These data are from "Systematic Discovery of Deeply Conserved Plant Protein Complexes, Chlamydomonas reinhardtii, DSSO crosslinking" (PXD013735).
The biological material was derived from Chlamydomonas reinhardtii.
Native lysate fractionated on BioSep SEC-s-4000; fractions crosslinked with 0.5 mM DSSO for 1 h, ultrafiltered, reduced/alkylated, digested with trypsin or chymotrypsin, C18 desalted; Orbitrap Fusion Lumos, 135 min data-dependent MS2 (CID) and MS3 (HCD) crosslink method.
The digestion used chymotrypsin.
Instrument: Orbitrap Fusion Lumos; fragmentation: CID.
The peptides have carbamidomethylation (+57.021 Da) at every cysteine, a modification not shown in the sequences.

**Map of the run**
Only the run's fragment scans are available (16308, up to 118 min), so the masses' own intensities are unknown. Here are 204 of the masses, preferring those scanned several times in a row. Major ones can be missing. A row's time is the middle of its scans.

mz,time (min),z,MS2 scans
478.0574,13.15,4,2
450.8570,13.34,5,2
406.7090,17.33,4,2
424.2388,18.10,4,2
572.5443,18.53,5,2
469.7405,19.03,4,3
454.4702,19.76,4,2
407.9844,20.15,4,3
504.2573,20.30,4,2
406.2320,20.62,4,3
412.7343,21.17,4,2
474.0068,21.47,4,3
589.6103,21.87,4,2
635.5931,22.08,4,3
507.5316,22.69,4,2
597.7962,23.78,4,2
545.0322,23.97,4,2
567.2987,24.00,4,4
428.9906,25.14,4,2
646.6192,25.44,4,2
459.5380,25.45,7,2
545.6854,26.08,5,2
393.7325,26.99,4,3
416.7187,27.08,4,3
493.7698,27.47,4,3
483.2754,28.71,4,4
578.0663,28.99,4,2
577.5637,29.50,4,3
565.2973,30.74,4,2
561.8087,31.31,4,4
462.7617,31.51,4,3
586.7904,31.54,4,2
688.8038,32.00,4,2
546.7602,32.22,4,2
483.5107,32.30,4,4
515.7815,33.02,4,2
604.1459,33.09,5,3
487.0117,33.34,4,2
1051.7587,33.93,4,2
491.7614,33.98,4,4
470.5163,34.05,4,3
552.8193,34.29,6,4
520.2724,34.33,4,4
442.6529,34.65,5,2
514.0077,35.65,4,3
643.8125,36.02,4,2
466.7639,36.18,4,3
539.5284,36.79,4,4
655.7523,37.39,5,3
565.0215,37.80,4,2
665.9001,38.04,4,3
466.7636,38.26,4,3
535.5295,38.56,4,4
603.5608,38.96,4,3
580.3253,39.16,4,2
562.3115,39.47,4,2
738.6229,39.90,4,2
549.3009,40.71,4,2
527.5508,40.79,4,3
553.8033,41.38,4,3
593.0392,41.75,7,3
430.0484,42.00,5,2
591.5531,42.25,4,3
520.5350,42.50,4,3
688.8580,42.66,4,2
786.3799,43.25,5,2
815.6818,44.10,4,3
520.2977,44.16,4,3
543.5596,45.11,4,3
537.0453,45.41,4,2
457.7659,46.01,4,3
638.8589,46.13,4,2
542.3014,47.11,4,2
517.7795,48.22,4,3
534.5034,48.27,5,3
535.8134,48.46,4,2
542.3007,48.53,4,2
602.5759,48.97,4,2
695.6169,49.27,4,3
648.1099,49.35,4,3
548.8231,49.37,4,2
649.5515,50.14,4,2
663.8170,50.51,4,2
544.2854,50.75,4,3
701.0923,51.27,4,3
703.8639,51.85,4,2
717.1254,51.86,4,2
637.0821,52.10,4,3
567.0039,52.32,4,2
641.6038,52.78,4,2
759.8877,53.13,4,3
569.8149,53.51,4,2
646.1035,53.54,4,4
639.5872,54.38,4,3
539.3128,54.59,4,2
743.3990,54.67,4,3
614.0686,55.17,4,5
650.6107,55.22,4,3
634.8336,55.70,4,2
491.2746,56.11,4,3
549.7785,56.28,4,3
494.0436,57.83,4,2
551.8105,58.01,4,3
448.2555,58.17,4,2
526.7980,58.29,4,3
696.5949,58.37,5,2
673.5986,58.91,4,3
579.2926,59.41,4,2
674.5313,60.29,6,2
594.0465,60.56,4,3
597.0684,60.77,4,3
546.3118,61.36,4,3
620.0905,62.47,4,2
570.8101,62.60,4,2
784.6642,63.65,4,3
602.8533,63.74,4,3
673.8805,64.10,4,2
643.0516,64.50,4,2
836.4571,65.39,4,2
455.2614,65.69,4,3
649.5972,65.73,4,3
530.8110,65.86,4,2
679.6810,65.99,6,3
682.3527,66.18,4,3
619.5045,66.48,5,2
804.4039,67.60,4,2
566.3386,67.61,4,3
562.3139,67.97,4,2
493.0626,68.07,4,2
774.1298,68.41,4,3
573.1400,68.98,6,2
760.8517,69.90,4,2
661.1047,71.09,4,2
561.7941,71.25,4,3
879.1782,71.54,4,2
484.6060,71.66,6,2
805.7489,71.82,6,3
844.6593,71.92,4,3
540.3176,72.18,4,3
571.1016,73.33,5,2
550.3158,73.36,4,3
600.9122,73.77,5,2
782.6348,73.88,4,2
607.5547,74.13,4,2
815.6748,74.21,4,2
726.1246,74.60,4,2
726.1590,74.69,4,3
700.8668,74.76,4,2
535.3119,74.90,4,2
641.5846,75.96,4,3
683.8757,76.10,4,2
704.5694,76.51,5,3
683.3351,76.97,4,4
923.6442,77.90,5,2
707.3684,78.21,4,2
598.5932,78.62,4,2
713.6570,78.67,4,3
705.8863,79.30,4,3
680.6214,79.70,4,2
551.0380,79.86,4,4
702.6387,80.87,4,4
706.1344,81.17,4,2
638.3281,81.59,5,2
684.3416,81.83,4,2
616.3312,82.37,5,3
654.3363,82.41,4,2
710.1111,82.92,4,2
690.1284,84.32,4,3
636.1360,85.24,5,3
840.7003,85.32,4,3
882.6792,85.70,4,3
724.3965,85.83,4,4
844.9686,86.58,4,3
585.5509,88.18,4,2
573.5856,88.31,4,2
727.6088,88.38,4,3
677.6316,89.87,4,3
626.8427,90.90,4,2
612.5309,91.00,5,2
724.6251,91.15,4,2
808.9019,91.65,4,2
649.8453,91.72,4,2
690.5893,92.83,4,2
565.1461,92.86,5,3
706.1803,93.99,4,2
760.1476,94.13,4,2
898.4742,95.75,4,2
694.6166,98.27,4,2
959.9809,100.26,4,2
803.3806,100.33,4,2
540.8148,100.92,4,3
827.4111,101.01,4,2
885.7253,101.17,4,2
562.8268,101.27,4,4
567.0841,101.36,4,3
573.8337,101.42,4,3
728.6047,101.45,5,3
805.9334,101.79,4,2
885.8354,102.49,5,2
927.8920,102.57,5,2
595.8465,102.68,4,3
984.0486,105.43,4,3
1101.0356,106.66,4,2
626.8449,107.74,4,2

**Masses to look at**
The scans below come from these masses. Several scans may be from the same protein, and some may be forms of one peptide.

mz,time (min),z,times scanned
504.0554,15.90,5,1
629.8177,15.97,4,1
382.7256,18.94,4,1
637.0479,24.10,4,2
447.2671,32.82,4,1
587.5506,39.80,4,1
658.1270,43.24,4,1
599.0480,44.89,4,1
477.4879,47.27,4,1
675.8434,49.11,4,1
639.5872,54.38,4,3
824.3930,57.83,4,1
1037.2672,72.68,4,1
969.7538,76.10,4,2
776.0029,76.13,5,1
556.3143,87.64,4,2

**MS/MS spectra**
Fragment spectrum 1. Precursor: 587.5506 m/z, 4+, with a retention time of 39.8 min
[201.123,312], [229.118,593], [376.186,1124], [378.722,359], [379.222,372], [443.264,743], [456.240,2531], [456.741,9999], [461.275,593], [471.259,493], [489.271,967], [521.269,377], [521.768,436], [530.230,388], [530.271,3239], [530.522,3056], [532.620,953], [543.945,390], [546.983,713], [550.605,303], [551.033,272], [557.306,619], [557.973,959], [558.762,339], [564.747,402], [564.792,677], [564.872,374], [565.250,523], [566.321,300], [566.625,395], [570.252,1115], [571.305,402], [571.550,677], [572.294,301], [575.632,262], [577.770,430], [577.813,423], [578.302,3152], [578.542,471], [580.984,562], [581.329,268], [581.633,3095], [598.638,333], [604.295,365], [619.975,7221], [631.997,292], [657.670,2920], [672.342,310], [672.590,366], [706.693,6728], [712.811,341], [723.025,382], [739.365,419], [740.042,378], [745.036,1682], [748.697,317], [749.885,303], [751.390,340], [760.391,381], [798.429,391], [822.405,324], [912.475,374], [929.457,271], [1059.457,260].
What it could be:
* IDFIDM(ox)PAQGAKGTEGRPAKDL selected as M+1 (prob. 90%)
Source protein: NSG1 protein (NSG1, Q65Z22)
Fragment assignments: 378.722 (y7^2+), 798.429 (y16^2+), 532.620 (y16^3+), 581.633 (y17^3+), 929.457 (y18^2+), 619.975 (y18^3+), 657.670 (y19^3+), 706.693 (y20^3+), 530.271 (y20^4+), 745.036 (y21^3+), 229.118 (b2), 376.186 (b3), 489.271 (b4), 604.295 (b5), 577.813 (y11-NH3^2+), 471.259 (b4-H2O), 201.123 (a2), 461.275 (a4), 379.222 (y7^2+ iso1), 530.522 (y20^4+ iso1)

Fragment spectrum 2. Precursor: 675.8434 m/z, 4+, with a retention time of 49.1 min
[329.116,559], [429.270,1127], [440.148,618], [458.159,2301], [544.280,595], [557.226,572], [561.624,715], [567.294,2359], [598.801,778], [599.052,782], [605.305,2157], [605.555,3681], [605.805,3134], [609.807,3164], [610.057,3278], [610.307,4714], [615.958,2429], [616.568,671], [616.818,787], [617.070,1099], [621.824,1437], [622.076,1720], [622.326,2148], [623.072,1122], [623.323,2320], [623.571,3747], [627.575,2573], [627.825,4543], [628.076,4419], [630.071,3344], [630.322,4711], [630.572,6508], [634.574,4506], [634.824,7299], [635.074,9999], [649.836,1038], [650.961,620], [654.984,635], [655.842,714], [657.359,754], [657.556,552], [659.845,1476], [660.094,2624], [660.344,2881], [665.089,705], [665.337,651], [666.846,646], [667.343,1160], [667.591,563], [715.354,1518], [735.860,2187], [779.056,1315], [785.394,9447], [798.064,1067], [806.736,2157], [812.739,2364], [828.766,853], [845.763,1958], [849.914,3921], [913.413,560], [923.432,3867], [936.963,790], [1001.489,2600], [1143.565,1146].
What it could be:
* TDTERLIGDAAKNQVAM(ox)NPRHTVF (prob. 90%)
Source protein: Uncharacterized protein (CHLRE_08g372100v5, A8JEU4)
Fragment assignments: 715.354 (y12^2+), 567.294 (y15^3+), 828.766 (y22^3+), 621.824 (y22^4+), 1001.489 (b9), 1143.565 (b11), 779.056 (b21^3+), 812.739 (b22^3+), 845.763 (b23^3+), 627.825 (b12-NH3^2+), 659.845 (precursor-CH4SO^4+), 622.076 (y22^4+ iso1), 622.326 (y22^4+ iso2), 660.094 (precursor-CH4SO^4+ iso1), 660.344 (precursor-CH4SO^4+ iso2)

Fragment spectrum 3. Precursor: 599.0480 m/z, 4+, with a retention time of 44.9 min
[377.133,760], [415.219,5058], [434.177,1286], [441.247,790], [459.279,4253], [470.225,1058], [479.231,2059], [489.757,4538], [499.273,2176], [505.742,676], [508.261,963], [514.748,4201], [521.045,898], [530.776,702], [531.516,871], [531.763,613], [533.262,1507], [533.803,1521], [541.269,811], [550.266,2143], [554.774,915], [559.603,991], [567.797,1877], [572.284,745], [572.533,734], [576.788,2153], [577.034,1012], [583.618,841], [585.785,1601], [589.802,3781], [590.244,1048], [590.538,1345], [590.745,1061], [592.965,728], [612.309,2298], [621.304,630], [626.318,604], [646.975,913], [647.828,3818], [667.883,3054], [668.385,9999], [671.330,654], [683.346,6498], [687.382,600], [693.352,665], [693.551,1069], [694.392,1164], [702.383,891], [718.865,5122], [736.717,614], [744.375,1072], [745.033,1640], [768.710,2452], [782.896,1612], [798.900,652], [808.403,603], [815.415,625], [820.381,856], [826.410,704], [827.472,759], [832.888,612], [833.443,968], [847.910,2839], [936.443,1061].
What it could be:
* QRWAEASQAAAAAEREQAHAVAA (prob. 99%)
Source protein: anthranilate phosphoribosyltransferase (CHLRE_10g429150v5, A0A2K3D9S0)
Fragment assignments: 541.269 (y10^2+), 576.788 (y11^2+), 612.309 (y12^2+), 647.828 (y13^2+), 683.346 (y14^2+), 718.865 (y15^2+), 782.896 (y16^2+), 826.410 (y17^2+), 671.330 (b5), 479.231 (b8^2+), 514.748 (b9^2+), 550.266 (b10^2+), 585.785 (b11^2+), 621.304 (b12^2+), 533.262 (b15^3+), 745.033 (b21^3+), 768.710 (b22^3+), 470.225 (b8-H2O^2+), 505.742 (b9-H2O^2+)

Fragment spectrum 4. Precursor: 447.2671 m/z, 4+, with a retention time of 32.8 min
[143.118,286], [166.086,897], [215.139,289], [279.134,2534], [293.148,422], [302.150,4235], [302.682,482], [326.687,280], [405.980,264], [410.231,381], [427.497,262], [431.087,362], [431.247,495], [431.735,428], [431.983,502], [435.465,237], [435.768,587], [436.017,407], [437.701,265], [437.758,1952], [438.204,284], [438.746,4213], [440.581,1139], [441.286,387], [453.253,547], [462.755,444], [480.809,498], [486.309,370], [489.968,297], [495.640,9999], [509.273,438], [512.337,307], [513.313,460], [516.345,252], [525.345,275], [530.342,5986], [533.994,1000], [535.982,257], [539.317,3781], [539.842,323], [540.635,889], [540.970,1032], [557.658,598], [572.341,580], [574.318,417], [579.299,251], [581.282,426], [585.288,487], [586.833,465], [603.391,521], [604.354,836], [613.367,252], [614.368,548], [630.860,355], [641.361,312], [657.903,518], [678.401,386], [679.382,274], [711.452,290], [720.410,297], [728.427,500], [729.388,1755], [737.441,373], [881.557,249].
What it could be:
* AVARKLLEPVKAAHPW (prob. 90%)
Source protein: Cytochrome c peroxidase, mitochondrial (CHLRE_09g401886v5, A0A2K3DF40)
Fragment assignments: 302.150 (y2), 581.282 (y5), 453.253 (y8^2+), 574.318 (y10^2+), 630.860 (y11^2+), 539.317 (y14^3+), 572.341 (y15^3+), 881.557 (b8), 441.286 (b8^2+), 603.391 (b11^2+), 495.640 (b14^3+), 530.342 (b10-H2O^2+), 143.118 (a2), 604.354 (internal PVKAAH)

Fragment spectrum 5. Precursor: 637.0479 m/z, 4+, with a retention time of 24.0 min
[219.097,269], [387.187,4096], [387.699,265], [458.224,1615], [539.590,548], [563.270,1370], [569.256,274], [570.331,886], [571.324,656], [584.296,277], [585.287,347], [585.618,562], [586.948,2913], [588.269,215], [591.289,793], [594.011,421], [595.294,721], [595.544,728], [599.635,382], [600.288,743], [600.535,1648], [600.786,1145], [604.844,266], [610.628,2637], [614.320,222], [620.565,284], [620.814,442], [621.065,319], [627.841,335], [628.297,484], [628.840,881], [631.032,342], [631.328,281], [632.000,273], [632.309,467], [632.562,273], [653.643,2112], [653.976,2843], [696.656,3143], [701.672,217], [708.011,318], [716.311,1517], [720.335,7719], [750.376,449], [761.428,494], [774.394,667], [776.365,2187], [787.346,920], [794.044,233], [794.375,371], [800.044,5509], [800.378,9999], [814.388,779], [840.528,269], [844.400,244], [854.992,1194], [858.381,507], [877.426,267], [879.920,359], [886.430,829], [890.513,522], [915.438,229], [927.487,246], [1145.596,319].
What it could be:
* M(ox)KGKGSKPAAEDAEAEAAAEEAPAAE (prob. 90%)
Source protein: Chromatin target of PRMT1 protein C-terminal domain-containing protein (CHLRE_13g577900v5, A8HTG7)
Fragment assignments: 219.097 (y2), 387.187 (y4), 458.224 (y5), 716.311 (y7), 787.346 (y8), 858.381 (y9), 539.590 (b16^3+), 844.400 (b17^2+), 563.270 (b17^3+), 879.920 (b18^2+), 586.948 (b18^3+), 915.438 (b19^2+), 610.628 (b19^3+), 653.643 (b20^3+), 696.656 (b21^3+), 720.335 (b22^3+), 776.365 (b24^3+), 800.044 (b25^3+), 569.256 (y6-H2O), 600.288 (b12-NH3^2+), 653.976 (b20^3+ iso1), 800.378 (b25^3+ iso1)

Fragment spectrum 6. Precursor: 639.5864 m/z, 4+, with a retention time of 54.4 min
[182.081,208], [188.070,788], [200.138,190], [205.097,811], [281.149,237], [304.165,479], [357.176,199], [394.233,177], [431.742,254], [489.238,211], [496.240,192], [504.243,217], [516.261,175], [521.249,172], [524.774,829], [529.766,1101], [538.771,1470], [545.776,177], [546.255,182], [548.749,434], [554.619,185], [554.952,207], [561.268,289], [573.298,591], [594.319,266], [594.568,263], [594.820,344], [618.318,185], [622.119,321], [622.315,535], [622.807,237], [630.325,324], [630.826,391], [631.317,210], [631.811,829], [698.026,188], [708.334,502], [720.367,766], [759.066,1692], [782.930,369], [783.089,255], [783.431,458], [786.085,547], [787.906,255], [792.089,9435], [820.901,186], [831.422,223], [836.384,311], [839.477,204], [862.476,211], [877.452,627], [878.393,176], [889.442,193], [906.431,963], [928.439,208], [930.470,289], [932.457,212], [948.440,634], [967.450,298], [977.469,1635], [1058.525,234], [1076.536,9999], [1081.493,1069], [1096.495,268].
What it could be:
* TEM(ox)KESGVIVEKNLSDSKVALVY (prob. 90%)
Source protein: ATP synthase subunit beta, chloroplastic (atpB, P06541)
Fragment assignments: 182.081 (y1), 281.149 (y2), 394.233 (y3), 782.930 (y14^2+), 839.477 (y15^2+), 878.393 (b8), 496.240 (b9^2+), 545.776 (b10^2+), 787.906 (b14^2+), 831.422 (b15^2+), 554.619 (b15^3+), 932.457 (b17^2+), 759.066 (b21^3+), 792.089 (b22^3+), 554.952 (b15^3+ iso1), 783.431 (y14^2+ iso1)

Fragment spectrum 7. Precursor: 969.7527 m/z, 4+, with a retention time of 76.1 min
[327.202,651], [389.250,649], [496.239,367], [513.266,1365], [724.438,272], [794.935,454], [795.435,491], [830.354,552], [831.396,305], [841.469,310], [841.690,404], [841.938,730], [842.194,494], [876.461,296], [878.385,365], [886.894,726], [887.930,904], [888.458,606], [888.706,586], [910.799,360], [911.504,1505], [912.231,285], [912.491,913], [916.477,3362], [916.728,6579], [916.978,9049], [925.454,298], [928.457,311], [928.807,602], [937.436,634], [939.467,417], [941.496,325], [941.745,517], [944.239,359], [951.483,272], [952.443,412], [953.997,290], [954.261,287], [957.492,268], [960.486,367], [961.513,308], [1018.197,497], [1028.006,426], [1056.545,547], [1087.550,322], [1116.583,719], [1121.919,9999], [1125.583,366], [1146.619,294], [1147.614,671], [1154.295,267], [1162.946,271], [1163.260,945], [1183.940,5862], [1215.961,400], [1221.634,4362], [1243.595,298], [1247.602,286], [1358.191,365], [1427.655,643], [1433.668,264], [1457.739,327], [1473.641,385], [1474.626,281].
What it could be:
* NVLGEPVDNM(ox)GNVKVEETLPIHRTAPAFVDLDTRL (prob. 90%)
Source protein: ATP synthase subunit beta, chloroplastic (atpB, P06541)
Fragment assignments: 389.250 (y3), 1146.619 (y10), 911.504 (y16^2+), 1147.614 (y20^2+), 1018.197 (y27^3+), 1056.545 (y28^3+), 1121.919 (y30^3+), 1183.940 (y32^3+), 1221.634 (y33^3+), 916.477 (y33^4+), 327.202 (b3), 513.266 (b5), 1028.006 (b19^2+), 910.799 (b25^3+), 1163.260 (b32^3+), 961.513 (y8-NH3), 496.239 (b5-NH3), 916.728 (y33^4+ iso1), 916.978 (y33^4+ iso2)

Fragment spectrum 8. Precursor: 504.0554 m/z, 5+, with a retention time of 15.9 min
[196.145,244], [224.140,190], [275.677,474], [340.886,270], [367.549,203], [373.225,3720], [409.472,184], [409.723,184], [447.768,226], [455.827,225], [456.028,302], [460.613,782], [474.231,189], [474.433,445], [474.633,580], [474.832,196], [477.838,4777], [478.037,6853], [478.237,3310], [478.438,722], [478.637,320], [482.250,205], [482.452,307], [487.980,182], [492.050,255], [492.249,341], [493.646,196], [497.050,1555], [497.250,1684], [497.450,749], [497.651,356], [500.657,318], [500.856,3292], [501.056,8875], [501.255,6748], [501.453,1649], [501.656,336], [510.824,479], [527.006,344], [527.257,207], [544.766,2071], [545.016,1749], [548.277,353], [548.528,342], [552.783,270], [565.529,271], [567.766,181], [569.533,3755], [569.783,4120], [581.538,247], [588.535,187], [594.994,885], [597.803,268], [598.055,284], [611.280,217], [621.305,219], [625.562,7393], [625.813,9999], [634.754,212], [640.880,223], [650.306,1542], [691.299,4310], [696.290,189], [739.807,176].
What it could be:
* QLVARPKRADCSNRQCQRCL (prob. 90%)
Source protein: NSG1 protein (NSG1, Q65Z22)
Fragment assignments: 567.766 (y8^2+), 611.280 (y9^2+), 691.299 (y10^2+), 650.306 (y15^3+), 455.827 (y18^5+), 510.824 (b9^2+), 340.886 (b9^3+), 739.807 (y11-H2O^2+), 224.140 (b2-H2O), 275.677 (b5-H2O^2+), 456.028 (y18^5+ iso1)

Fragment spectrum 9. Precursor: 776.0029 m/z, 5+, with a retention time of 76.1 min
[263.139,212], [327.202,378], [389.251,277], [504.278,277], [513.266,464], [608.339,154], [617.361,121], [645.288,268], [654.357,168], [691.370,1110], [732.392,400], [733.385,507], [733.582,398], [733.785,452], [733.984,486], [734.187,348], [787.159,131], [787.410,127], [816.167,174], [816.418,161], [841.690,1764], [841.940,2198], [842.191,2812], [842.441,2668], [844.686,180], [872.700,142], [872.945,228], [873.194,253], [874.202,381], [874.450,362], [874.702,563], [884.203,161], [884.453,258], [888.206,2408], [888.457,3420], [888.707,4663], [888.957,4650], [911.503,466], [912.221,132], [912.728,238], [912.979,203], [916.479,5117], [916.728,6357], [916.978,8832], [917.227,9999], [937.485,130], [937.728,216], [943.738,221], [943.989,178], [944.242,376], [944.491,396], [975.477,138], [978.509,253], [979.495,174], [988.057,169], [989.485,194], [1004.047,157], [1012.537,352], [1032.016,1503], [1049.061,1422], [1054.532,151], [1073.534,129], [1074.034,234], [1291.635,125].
Same neutral mass as scan 7, at another charge and at about the same time. Recurring here: that scan's b3, b5, y3 and y16^2+.
What it could be:
* NVLGEPVDNM(ox)GNVKVEETLPIHRTAPAFVDLDTRL (prob. 60%)
Source protein: ATP synthase subunit beta, chloroplastic (atpB, P06541), if the peptide is right
Fragment assignments: 389.251 (y3), 504.278 (y4), 617.361 (y5), 732.392 (y6), 911.503 (y16^2+), 733.385 (y33^5+), 327.202 (b3), 513.266 (b5), 1291.635 (b13-CH4SO), 733.582 (y33^5+ iso1), 733.785 (y33^5+ iso2), 733.984 (y33^5+ iso3)

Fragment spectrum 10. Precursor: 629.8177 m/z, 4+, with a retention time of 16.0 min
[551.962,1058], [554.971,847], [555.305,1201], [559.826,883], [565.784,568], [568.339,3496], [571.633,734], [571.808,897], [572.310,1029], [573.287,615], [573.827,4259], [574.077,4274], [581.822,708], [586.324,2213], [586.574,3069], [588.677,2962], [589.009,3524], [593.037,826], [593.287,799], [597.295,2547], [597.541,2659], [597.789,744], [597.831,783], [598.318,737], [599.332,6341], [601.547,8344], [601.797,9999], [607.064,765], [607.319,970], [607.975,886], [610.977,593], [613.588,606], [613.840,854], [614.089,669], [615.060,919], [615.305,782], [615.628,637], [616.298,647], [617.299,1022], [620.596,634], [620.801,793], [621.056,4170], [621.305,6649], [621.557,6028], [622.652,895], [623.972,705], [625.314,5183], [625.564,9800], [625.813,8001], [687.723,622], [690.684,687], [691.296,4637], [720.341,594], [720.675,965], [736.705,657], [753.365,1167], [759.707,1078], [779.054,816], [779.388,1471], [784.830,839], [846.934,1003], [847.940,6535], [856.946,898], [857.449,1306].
What it could be:
* QLVARPKRADCSNRQCQRCL (prob. 60%)
Source protein: NSG1 protein (NSG1, Q65Z22), if the peptide is right
Fragment assignments: 691.296 (y10^2+), 568.339 (b10^2+), 559.826 (b10-NH3^2+), 625.314 (precursor-H2O^4+), 625.564 (precursor-NH3^4+), 625.813 (precursor-NH3^4+ iso1)

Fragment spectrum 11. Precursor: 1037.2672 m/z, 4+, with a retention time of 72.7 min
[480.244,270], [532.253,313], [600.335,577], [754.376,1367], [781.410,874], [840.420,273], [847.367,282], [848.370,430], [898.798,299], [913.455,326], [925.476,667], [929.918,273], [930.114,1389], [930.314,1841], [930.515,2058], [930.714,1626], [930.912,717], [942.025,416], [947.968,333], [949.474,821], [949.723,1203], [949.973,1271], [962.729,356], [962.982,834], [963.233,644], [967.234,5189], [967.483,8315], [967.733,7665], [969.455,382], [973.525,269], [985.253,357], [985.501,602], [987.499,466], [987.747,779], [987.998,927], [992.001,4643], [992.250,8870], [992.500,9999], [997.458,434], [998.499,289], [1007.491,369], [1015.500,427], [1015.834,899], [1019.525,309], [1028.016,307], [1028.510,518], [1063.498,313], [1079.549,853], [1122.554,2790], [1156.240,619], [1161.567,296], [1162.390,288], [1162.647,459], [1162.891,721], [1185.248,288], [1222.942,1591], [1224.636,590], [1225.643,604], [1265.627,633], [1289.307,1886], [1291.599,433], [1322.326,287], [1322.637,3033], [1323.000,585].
What it could be:
* GRM(ox)PSAVGYQPTLATEM(ox)GGLQERITSTKDGSITSIQAVY (prob. 60%)
Source protein: ATP synthase subunit beta, chloroplastic (atpB, P06541), if the peptide is right
Fragment assignments: 480.244 (y4), 781.410 (y7), 1063.498 (b10), 532.253 (b10^2+), 998.499 (b28^3+), 1122.554 (b32^3+), 1156.240 (b33^3+), 1185.248 (b34^3+), 1222.942 (b35^3+), 1265.627 (b36^3+), 1289.307 (b37^3+), 1322.326 (b38^3+)

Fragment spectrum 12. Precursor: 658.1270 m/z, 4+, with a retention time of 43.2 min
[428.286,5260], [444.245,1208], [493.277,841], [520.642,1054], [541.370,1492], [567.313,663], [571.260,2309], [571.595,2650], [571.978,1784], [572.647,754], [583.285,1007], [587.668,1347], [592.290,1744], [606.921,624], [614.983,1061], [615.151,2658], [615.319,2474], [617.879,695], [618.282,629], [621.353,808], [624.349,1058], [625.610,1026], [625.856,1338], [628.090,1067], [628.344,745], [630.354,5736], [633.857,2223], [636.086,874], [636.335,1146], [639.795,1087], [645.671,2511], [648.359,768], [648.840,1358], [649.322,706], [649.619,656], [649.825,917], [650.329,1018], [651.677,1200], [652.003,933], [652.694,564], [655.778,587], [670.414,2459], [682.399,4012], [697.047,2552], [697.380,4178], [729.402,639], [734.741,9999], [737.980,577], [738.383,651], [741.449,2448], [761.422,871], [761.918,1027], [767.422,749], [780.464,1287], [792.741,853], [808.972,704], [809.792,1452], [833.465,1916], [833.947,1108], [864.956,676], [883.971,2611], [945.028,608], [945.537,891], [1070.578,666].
What it could be:
* AVPRRRSGLAEAVPVGGSQAELPKAL (prob. 90%)
Source protein: Uncharacterized protein (CHLRE_09g396800v5, A0A2K3DD56)
Fragment assignments: 428.286 (y4), 541.370 (y5), 670.414 (y6), 741.449 (y7), 1070.578 (y11), 633.857 (y13^2+), 682.399 (b13^2+), 780.464 (b15^2+), 520.642 (b15^3+), 808.972 (b16^2+), 587.668 (b18^3+), 945.028 (b19^2+), 630.354 (b19^3+), 697.047 (b21^3+), 734.741 (b22^3+), 809.792 (b24^3+), 833.465 (b25^3+), 624.349 (b12-NH3^2+), 697.380 (b21^3+ iso1), 945.537 (b19^2+ iso1)

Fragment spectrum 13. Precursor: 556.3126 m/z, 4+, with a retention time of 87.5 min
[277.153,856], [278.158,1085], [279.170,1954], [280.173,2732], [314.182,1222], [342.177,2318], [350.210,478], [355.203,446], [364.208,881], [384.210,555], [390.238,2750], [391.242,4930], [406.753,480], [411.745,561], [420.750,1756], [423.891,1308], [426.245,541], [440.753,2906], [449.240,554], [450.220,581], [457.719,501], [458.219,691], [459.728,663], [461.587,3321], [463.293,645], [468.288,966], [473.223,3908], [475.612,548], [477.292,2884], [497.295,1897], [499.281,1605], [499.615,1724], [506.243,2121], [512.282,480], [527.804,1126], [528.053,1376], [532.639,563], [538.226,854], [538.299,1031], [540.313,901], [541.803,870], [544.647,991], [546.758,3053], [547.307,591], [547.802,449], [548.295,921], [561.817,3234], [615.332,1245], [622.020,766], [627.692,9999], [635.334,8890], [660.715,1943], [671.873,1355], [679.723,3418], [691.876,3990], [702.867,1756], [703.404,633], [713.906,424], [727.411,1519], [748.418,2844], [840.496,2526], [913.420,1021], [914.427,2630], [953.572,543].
What it could be:
* GGAGVGKTVLIM(ox)ELINNIAKAH (prob. 99%)
Source protein: ATP synthase subunit beta, chloroplastic (atpB, P06541)
Fragment assignments: 426.245 (y4), 384.210 (y7^2+), 440.753 (y8^2+), 497.295 (y9^2+), 561.817 (y10^2+), 635.334 (y11^2+), 423.891 (y11^3+), 691.876 (y12^2+), 461.587 (y12^3+), 748.418 (y13^2+), 499.281 (y13^3+), 627.692 (y17^3+), 660.715 (y18^3+), 679.723 (y19^3+), 703.404 (y20^3+), 527.804 (y20^4+), 342.177 (b5), 727.411 (b9), 364.208 (b9^2+), 840.496 (b10), 420.750 (b10^2+), 953.572 (b11), 477.292 (b11^2+), 615.332 (b13^2+), 671.873 (b14^2+), 411.745 (b10-H2O^2+), 468.288 (b11-H2O^2+), 541.803 (b12-H2O^2+), 314.182 (a5), 540.313 (precursor-CH4SO^4+), 499.615 (y13^3+ iso1), 528.053 (y20^4+ iso1)

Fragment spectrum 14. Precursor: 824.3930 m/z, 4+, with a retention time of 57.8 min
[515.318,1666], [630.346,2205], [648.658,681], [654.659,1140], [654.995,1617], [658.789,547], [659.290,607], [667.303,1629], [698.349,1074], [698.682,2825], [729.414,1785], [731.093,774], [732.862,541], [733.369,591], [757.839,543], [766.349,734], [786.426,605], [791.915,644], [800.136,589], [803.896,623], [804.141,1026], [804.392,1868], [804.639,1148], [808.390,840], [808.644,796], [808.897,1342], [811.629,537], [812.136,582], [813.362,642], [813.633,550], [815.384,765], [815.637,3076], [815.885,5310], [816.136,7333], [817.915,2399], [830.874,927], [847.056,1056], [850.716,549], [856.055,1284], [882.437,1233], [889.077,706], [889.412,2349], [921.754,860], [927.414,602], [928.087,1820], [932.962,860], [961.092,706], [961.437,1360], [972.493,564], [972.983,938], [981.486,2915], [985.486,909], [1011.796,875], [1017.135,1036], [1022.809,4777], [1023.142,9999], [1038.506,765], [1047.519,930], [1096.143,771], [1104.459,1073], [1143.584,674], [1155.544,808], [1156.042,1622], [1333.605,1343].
What it could be:
* LGDNCVRAVSM(ox)NPTEGLMRGM(diox)EVVDTGKPL (prob. 20%)
* LGDNCVRAVSM(ox)NPTEGLM(diox)RGMEVVDTGKPL (prob. 15%)
The fragments leave the site open.
Source protein: ATP synthase subunit beta, chloroplastic (atpB, P06541), if the peptide is right
Fragment assignments under the best match: 515.318 (y5), 630.346 (y6), 729.414 (y7), 732.862 (y13^2+), 817.915 (y15^2+), 882.437 (y16^2+), 932.962 (y17^2+), 981.486 (y18^2+), 654.659 (y18^3+), 1038.506 (y19^2+), 1155.544 (y21^2+), 815.384 (b7), 985.486 (b9), 1333.605 (b12), 667.303 (b12^2+), 766.349 (b14^2+), 830.874 (b15^2+), 856.055 (b23^3+), 889.077 (b24^3+), 927.414 (b25^3+), 1022.809 (b28^3+), 658.789 (b12-NH3^2+), 757.839 (b14-NH3^2+), 808.390 (precursor-CH4SO^4+), 654.995 (y18^3+ iso1), 659.290 (b12-NH3^2+ iso1), 733.369 (y13^2+ iso1), 808.644 (precursor-CH4SO^4+ iso1), 808.897 (precursor-CH4SO^4+ iso2), 1023.142 (b28^3+ iso1), 1156.042 (y21^2+ iso1)

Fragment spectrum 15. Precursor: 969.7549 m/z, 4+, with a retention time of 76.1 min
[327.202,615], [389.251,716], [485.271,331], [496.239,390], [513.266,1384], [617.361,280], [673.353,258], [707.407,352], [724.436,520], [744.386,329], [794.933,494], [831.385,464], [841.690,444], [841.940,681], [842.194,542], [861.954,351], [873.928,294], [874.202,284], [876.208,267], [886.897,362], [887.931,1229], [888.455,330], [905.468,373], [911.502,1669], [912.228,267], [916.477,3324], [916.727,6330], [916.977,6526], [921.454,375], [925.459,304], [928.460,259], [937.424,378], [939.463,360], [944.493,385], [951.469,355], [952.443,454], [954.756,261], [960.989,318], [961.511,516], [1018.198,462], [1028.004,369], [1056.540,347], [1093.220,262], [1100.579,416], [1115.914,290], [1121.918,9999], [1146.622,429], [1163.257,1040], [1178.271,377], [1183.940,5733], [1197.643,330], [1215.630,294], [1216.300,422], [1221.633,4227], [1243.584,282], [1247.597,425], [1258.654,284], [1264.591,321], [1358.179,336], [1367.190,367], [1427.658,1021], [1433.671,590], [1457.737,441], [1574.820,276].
Same precursor as scan 7 and at about the same time. Recurring here: that scan's y10, y16^2+, y27^3+, y28^3+, y30^3+, y32^3+, y33^3+ and y33^4+.
What it could be:
* NVLGEPVDNM(ox)GNVKVEETLPIHRTAPAFVDLDTRL (prob. 90%)
Source protein: ATP synthase subunit beta, chloroplastic (atpB, P06541)
Fragment assignments: 389.251 (y3), 617.361 (y5), 1146.622 (y10), 911.502 (y16^2+), 1018.198 (y27^3+), 1056.540 (y28^3+), 1121.918 (y30^3+), 1183.940 (y32^3+), 1221.633 (y33^3+), 916.477 (y33^4+), 327.202 (b3), 513.266 (b5), 1028.004 (b19^2+), 1163.257 (b32^3+), 496.239 (b5-NH3), 485.271 (a5), 916.727 (y33^4+ iso1), 916.977 (y33^4+ iso2)

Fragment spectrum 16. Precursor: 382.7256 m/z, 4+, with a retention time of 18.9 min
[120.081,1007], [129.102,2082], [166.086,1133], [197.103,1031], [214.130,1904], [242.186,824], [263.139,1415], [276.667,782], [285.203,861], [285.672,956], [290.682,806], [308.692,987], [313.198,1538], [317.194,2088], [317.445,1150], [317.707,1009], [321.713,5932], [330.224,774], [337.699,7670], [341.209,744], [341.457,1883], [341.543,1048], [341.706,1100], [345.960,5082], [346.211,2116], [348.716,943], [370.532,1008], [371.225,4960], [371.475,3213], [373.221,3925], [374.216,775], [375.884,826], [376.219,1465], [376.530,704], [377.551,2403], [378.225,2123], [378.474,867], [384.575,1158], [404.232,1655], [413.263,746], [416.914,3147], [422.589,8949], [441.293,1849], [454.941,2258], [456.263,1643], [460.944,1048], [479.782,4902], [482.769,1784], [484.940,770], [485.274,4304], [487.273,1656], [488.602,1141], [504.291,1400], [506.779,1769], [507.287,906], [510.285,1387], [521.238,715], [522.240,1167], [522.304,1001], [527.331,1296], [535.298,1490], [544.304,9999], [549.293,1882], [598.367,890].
What it could be:
* GRVKEARVVRNPF (prob. 95%)
Source protein: RRM domain-containing protein (CHLRE_13g602850v5, A0A2K3D171)
Fragment assignments: 166.086 (y1), 263.139 (y2), 479.782 (y8^2+), 544.304 (y9^2+), 214.130 (b2), 313.198 (b3), 441.293 (b4), 285.672 (b5^2+), 384.575 (b10^3+), 422.589 (b11^3+), 454.941 (b12^3+), 535.298 (y9-H2O^2+), 197.103 (b2-NH3), 276.667 (b5-H2O^2+), 285.203 (a3), 378.225 (precursor-H2O^4+), 378.474 (precursor-NH3^4+), 120.081 (imm. F)

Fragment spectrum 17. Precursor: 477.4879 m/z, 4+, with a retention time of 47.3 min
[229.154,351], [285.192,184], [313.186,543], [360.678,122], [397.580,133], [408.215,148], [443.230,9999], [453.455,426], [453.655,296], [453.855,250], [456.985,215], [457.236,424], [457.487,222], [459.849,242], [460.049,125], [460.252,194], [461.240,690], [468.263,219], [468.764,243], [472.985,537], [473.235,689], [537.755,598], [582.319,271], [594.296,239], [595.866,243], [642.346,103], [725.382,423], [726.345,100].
What it could be:
* AM(ox)RFPTIGFDKAAM(ox)RY (prob. 60%)
Source protein: Serine hydroxymethyltransferase (shmt, Q8W4V3), if the peptide is right
Fragment assignments: 537.755 (y9^2+), 594.296 (y10^2+), 360.678 (b6^2+), 408.215 (b7-H2O^2+), 472.985 (precursor-H2O^4+), 473.235 (precursor-NH3^4+)

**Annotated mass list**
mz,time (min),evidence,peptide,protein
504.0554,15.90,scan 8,QLVARPKRADCSNRQCQRCL,NSG1
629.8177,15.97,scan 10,QLVARPKRADCSNRQCQRCL (uncertain),"NSG1, if the peptide is right"
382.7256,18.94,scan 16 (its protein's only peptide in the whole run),GRVKEARVVRNPF,RRM domain-containing protein (A0A2K3D171) (rests on one peptide)
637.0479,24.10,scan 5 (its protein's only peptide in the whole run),M(ox)KGKGSKPAAEDAEAEAAAEEAPAAE,Chromatin target of PRMT1 protein C-terminal domain-containing protein (A8HTG7) (rests on one peptide)
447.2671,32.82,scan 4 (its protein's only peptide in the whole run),AVARKLLEPVKAAHPW,"Cytochrome c peroxidase, mitochondrial (A0A2K3DF40) (rests on one peptide)"
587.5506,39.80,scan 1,IDFIDM(ox)PAQGAKGTEGRPAKDL selected as M+1,NSG1
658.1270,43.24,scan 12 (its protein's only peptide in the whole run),AVPRRRSGLAEAVPVGGSQAELPKAL,Uncharacterized protein (A0A2K3DD56) (rests on one peptide)
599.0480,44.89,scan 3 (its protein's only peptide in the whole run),QRWAEASQAAAAAEREQAHAVAA,anthranilate phosphoribosyltransferase (A0A2K3D9S0) (rests on one peptide)
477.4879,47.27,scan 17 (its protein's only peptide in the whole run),AM(ox)RFPTIGFDKAAM(ox)RY (uncertain),"shmt, if the peptide is right (rests on one peptide)"
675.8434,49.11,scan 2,TDTERLIGDAAKNQVAM(ox)NPRHTVF,Uncharacterized protein (A8JEU4)
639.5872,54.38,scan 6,TEM(ox)KESGVIVEKNLSDSKVALVY,atpB
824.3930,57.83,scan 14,LGDNCVRAVSM(ox)NPTEGLMRGM(diox)EVVDTGKPL (only a guess),"atpB, if the peptide is right"
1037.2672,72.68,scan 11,GRM(ox)PSAVGYQPTLATEM(ox)GGLQERITSTKDGSITSIQAVY (uncertain),"atpB, if the peptide is right"
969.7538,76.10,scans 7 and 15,NVLGEPVDNM(ox)GNVKVEETLPIHRTAPAFVDLDTRL,atpB
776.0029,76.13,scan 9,NVLGEPVDNM(ox)GNVKVEETLPIHRTAPAFVDLDTRL (uncertain),"atpB, if the peptide is right"
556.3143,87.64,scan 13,GGAGVGKTVLIM(ox)ELINNIAKAH,atpB

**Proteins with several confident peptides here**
- Scans 1 and 8: 2 peptides of NSG1 protein (NSG1, Q65Z22). These scans cover residues 97-118 and 137-156 of its 382 residues. Scan 10 may belong here too.
- Scans 6, 7, 13 and 15: 3 peptides of ATP synthase subunit beta, chloroplastic (atpB, P06541). These scans cover residues 102-136, 162-183 and 204-226 of its 481 residues. Scans 9, 11 and 14 may belong here too.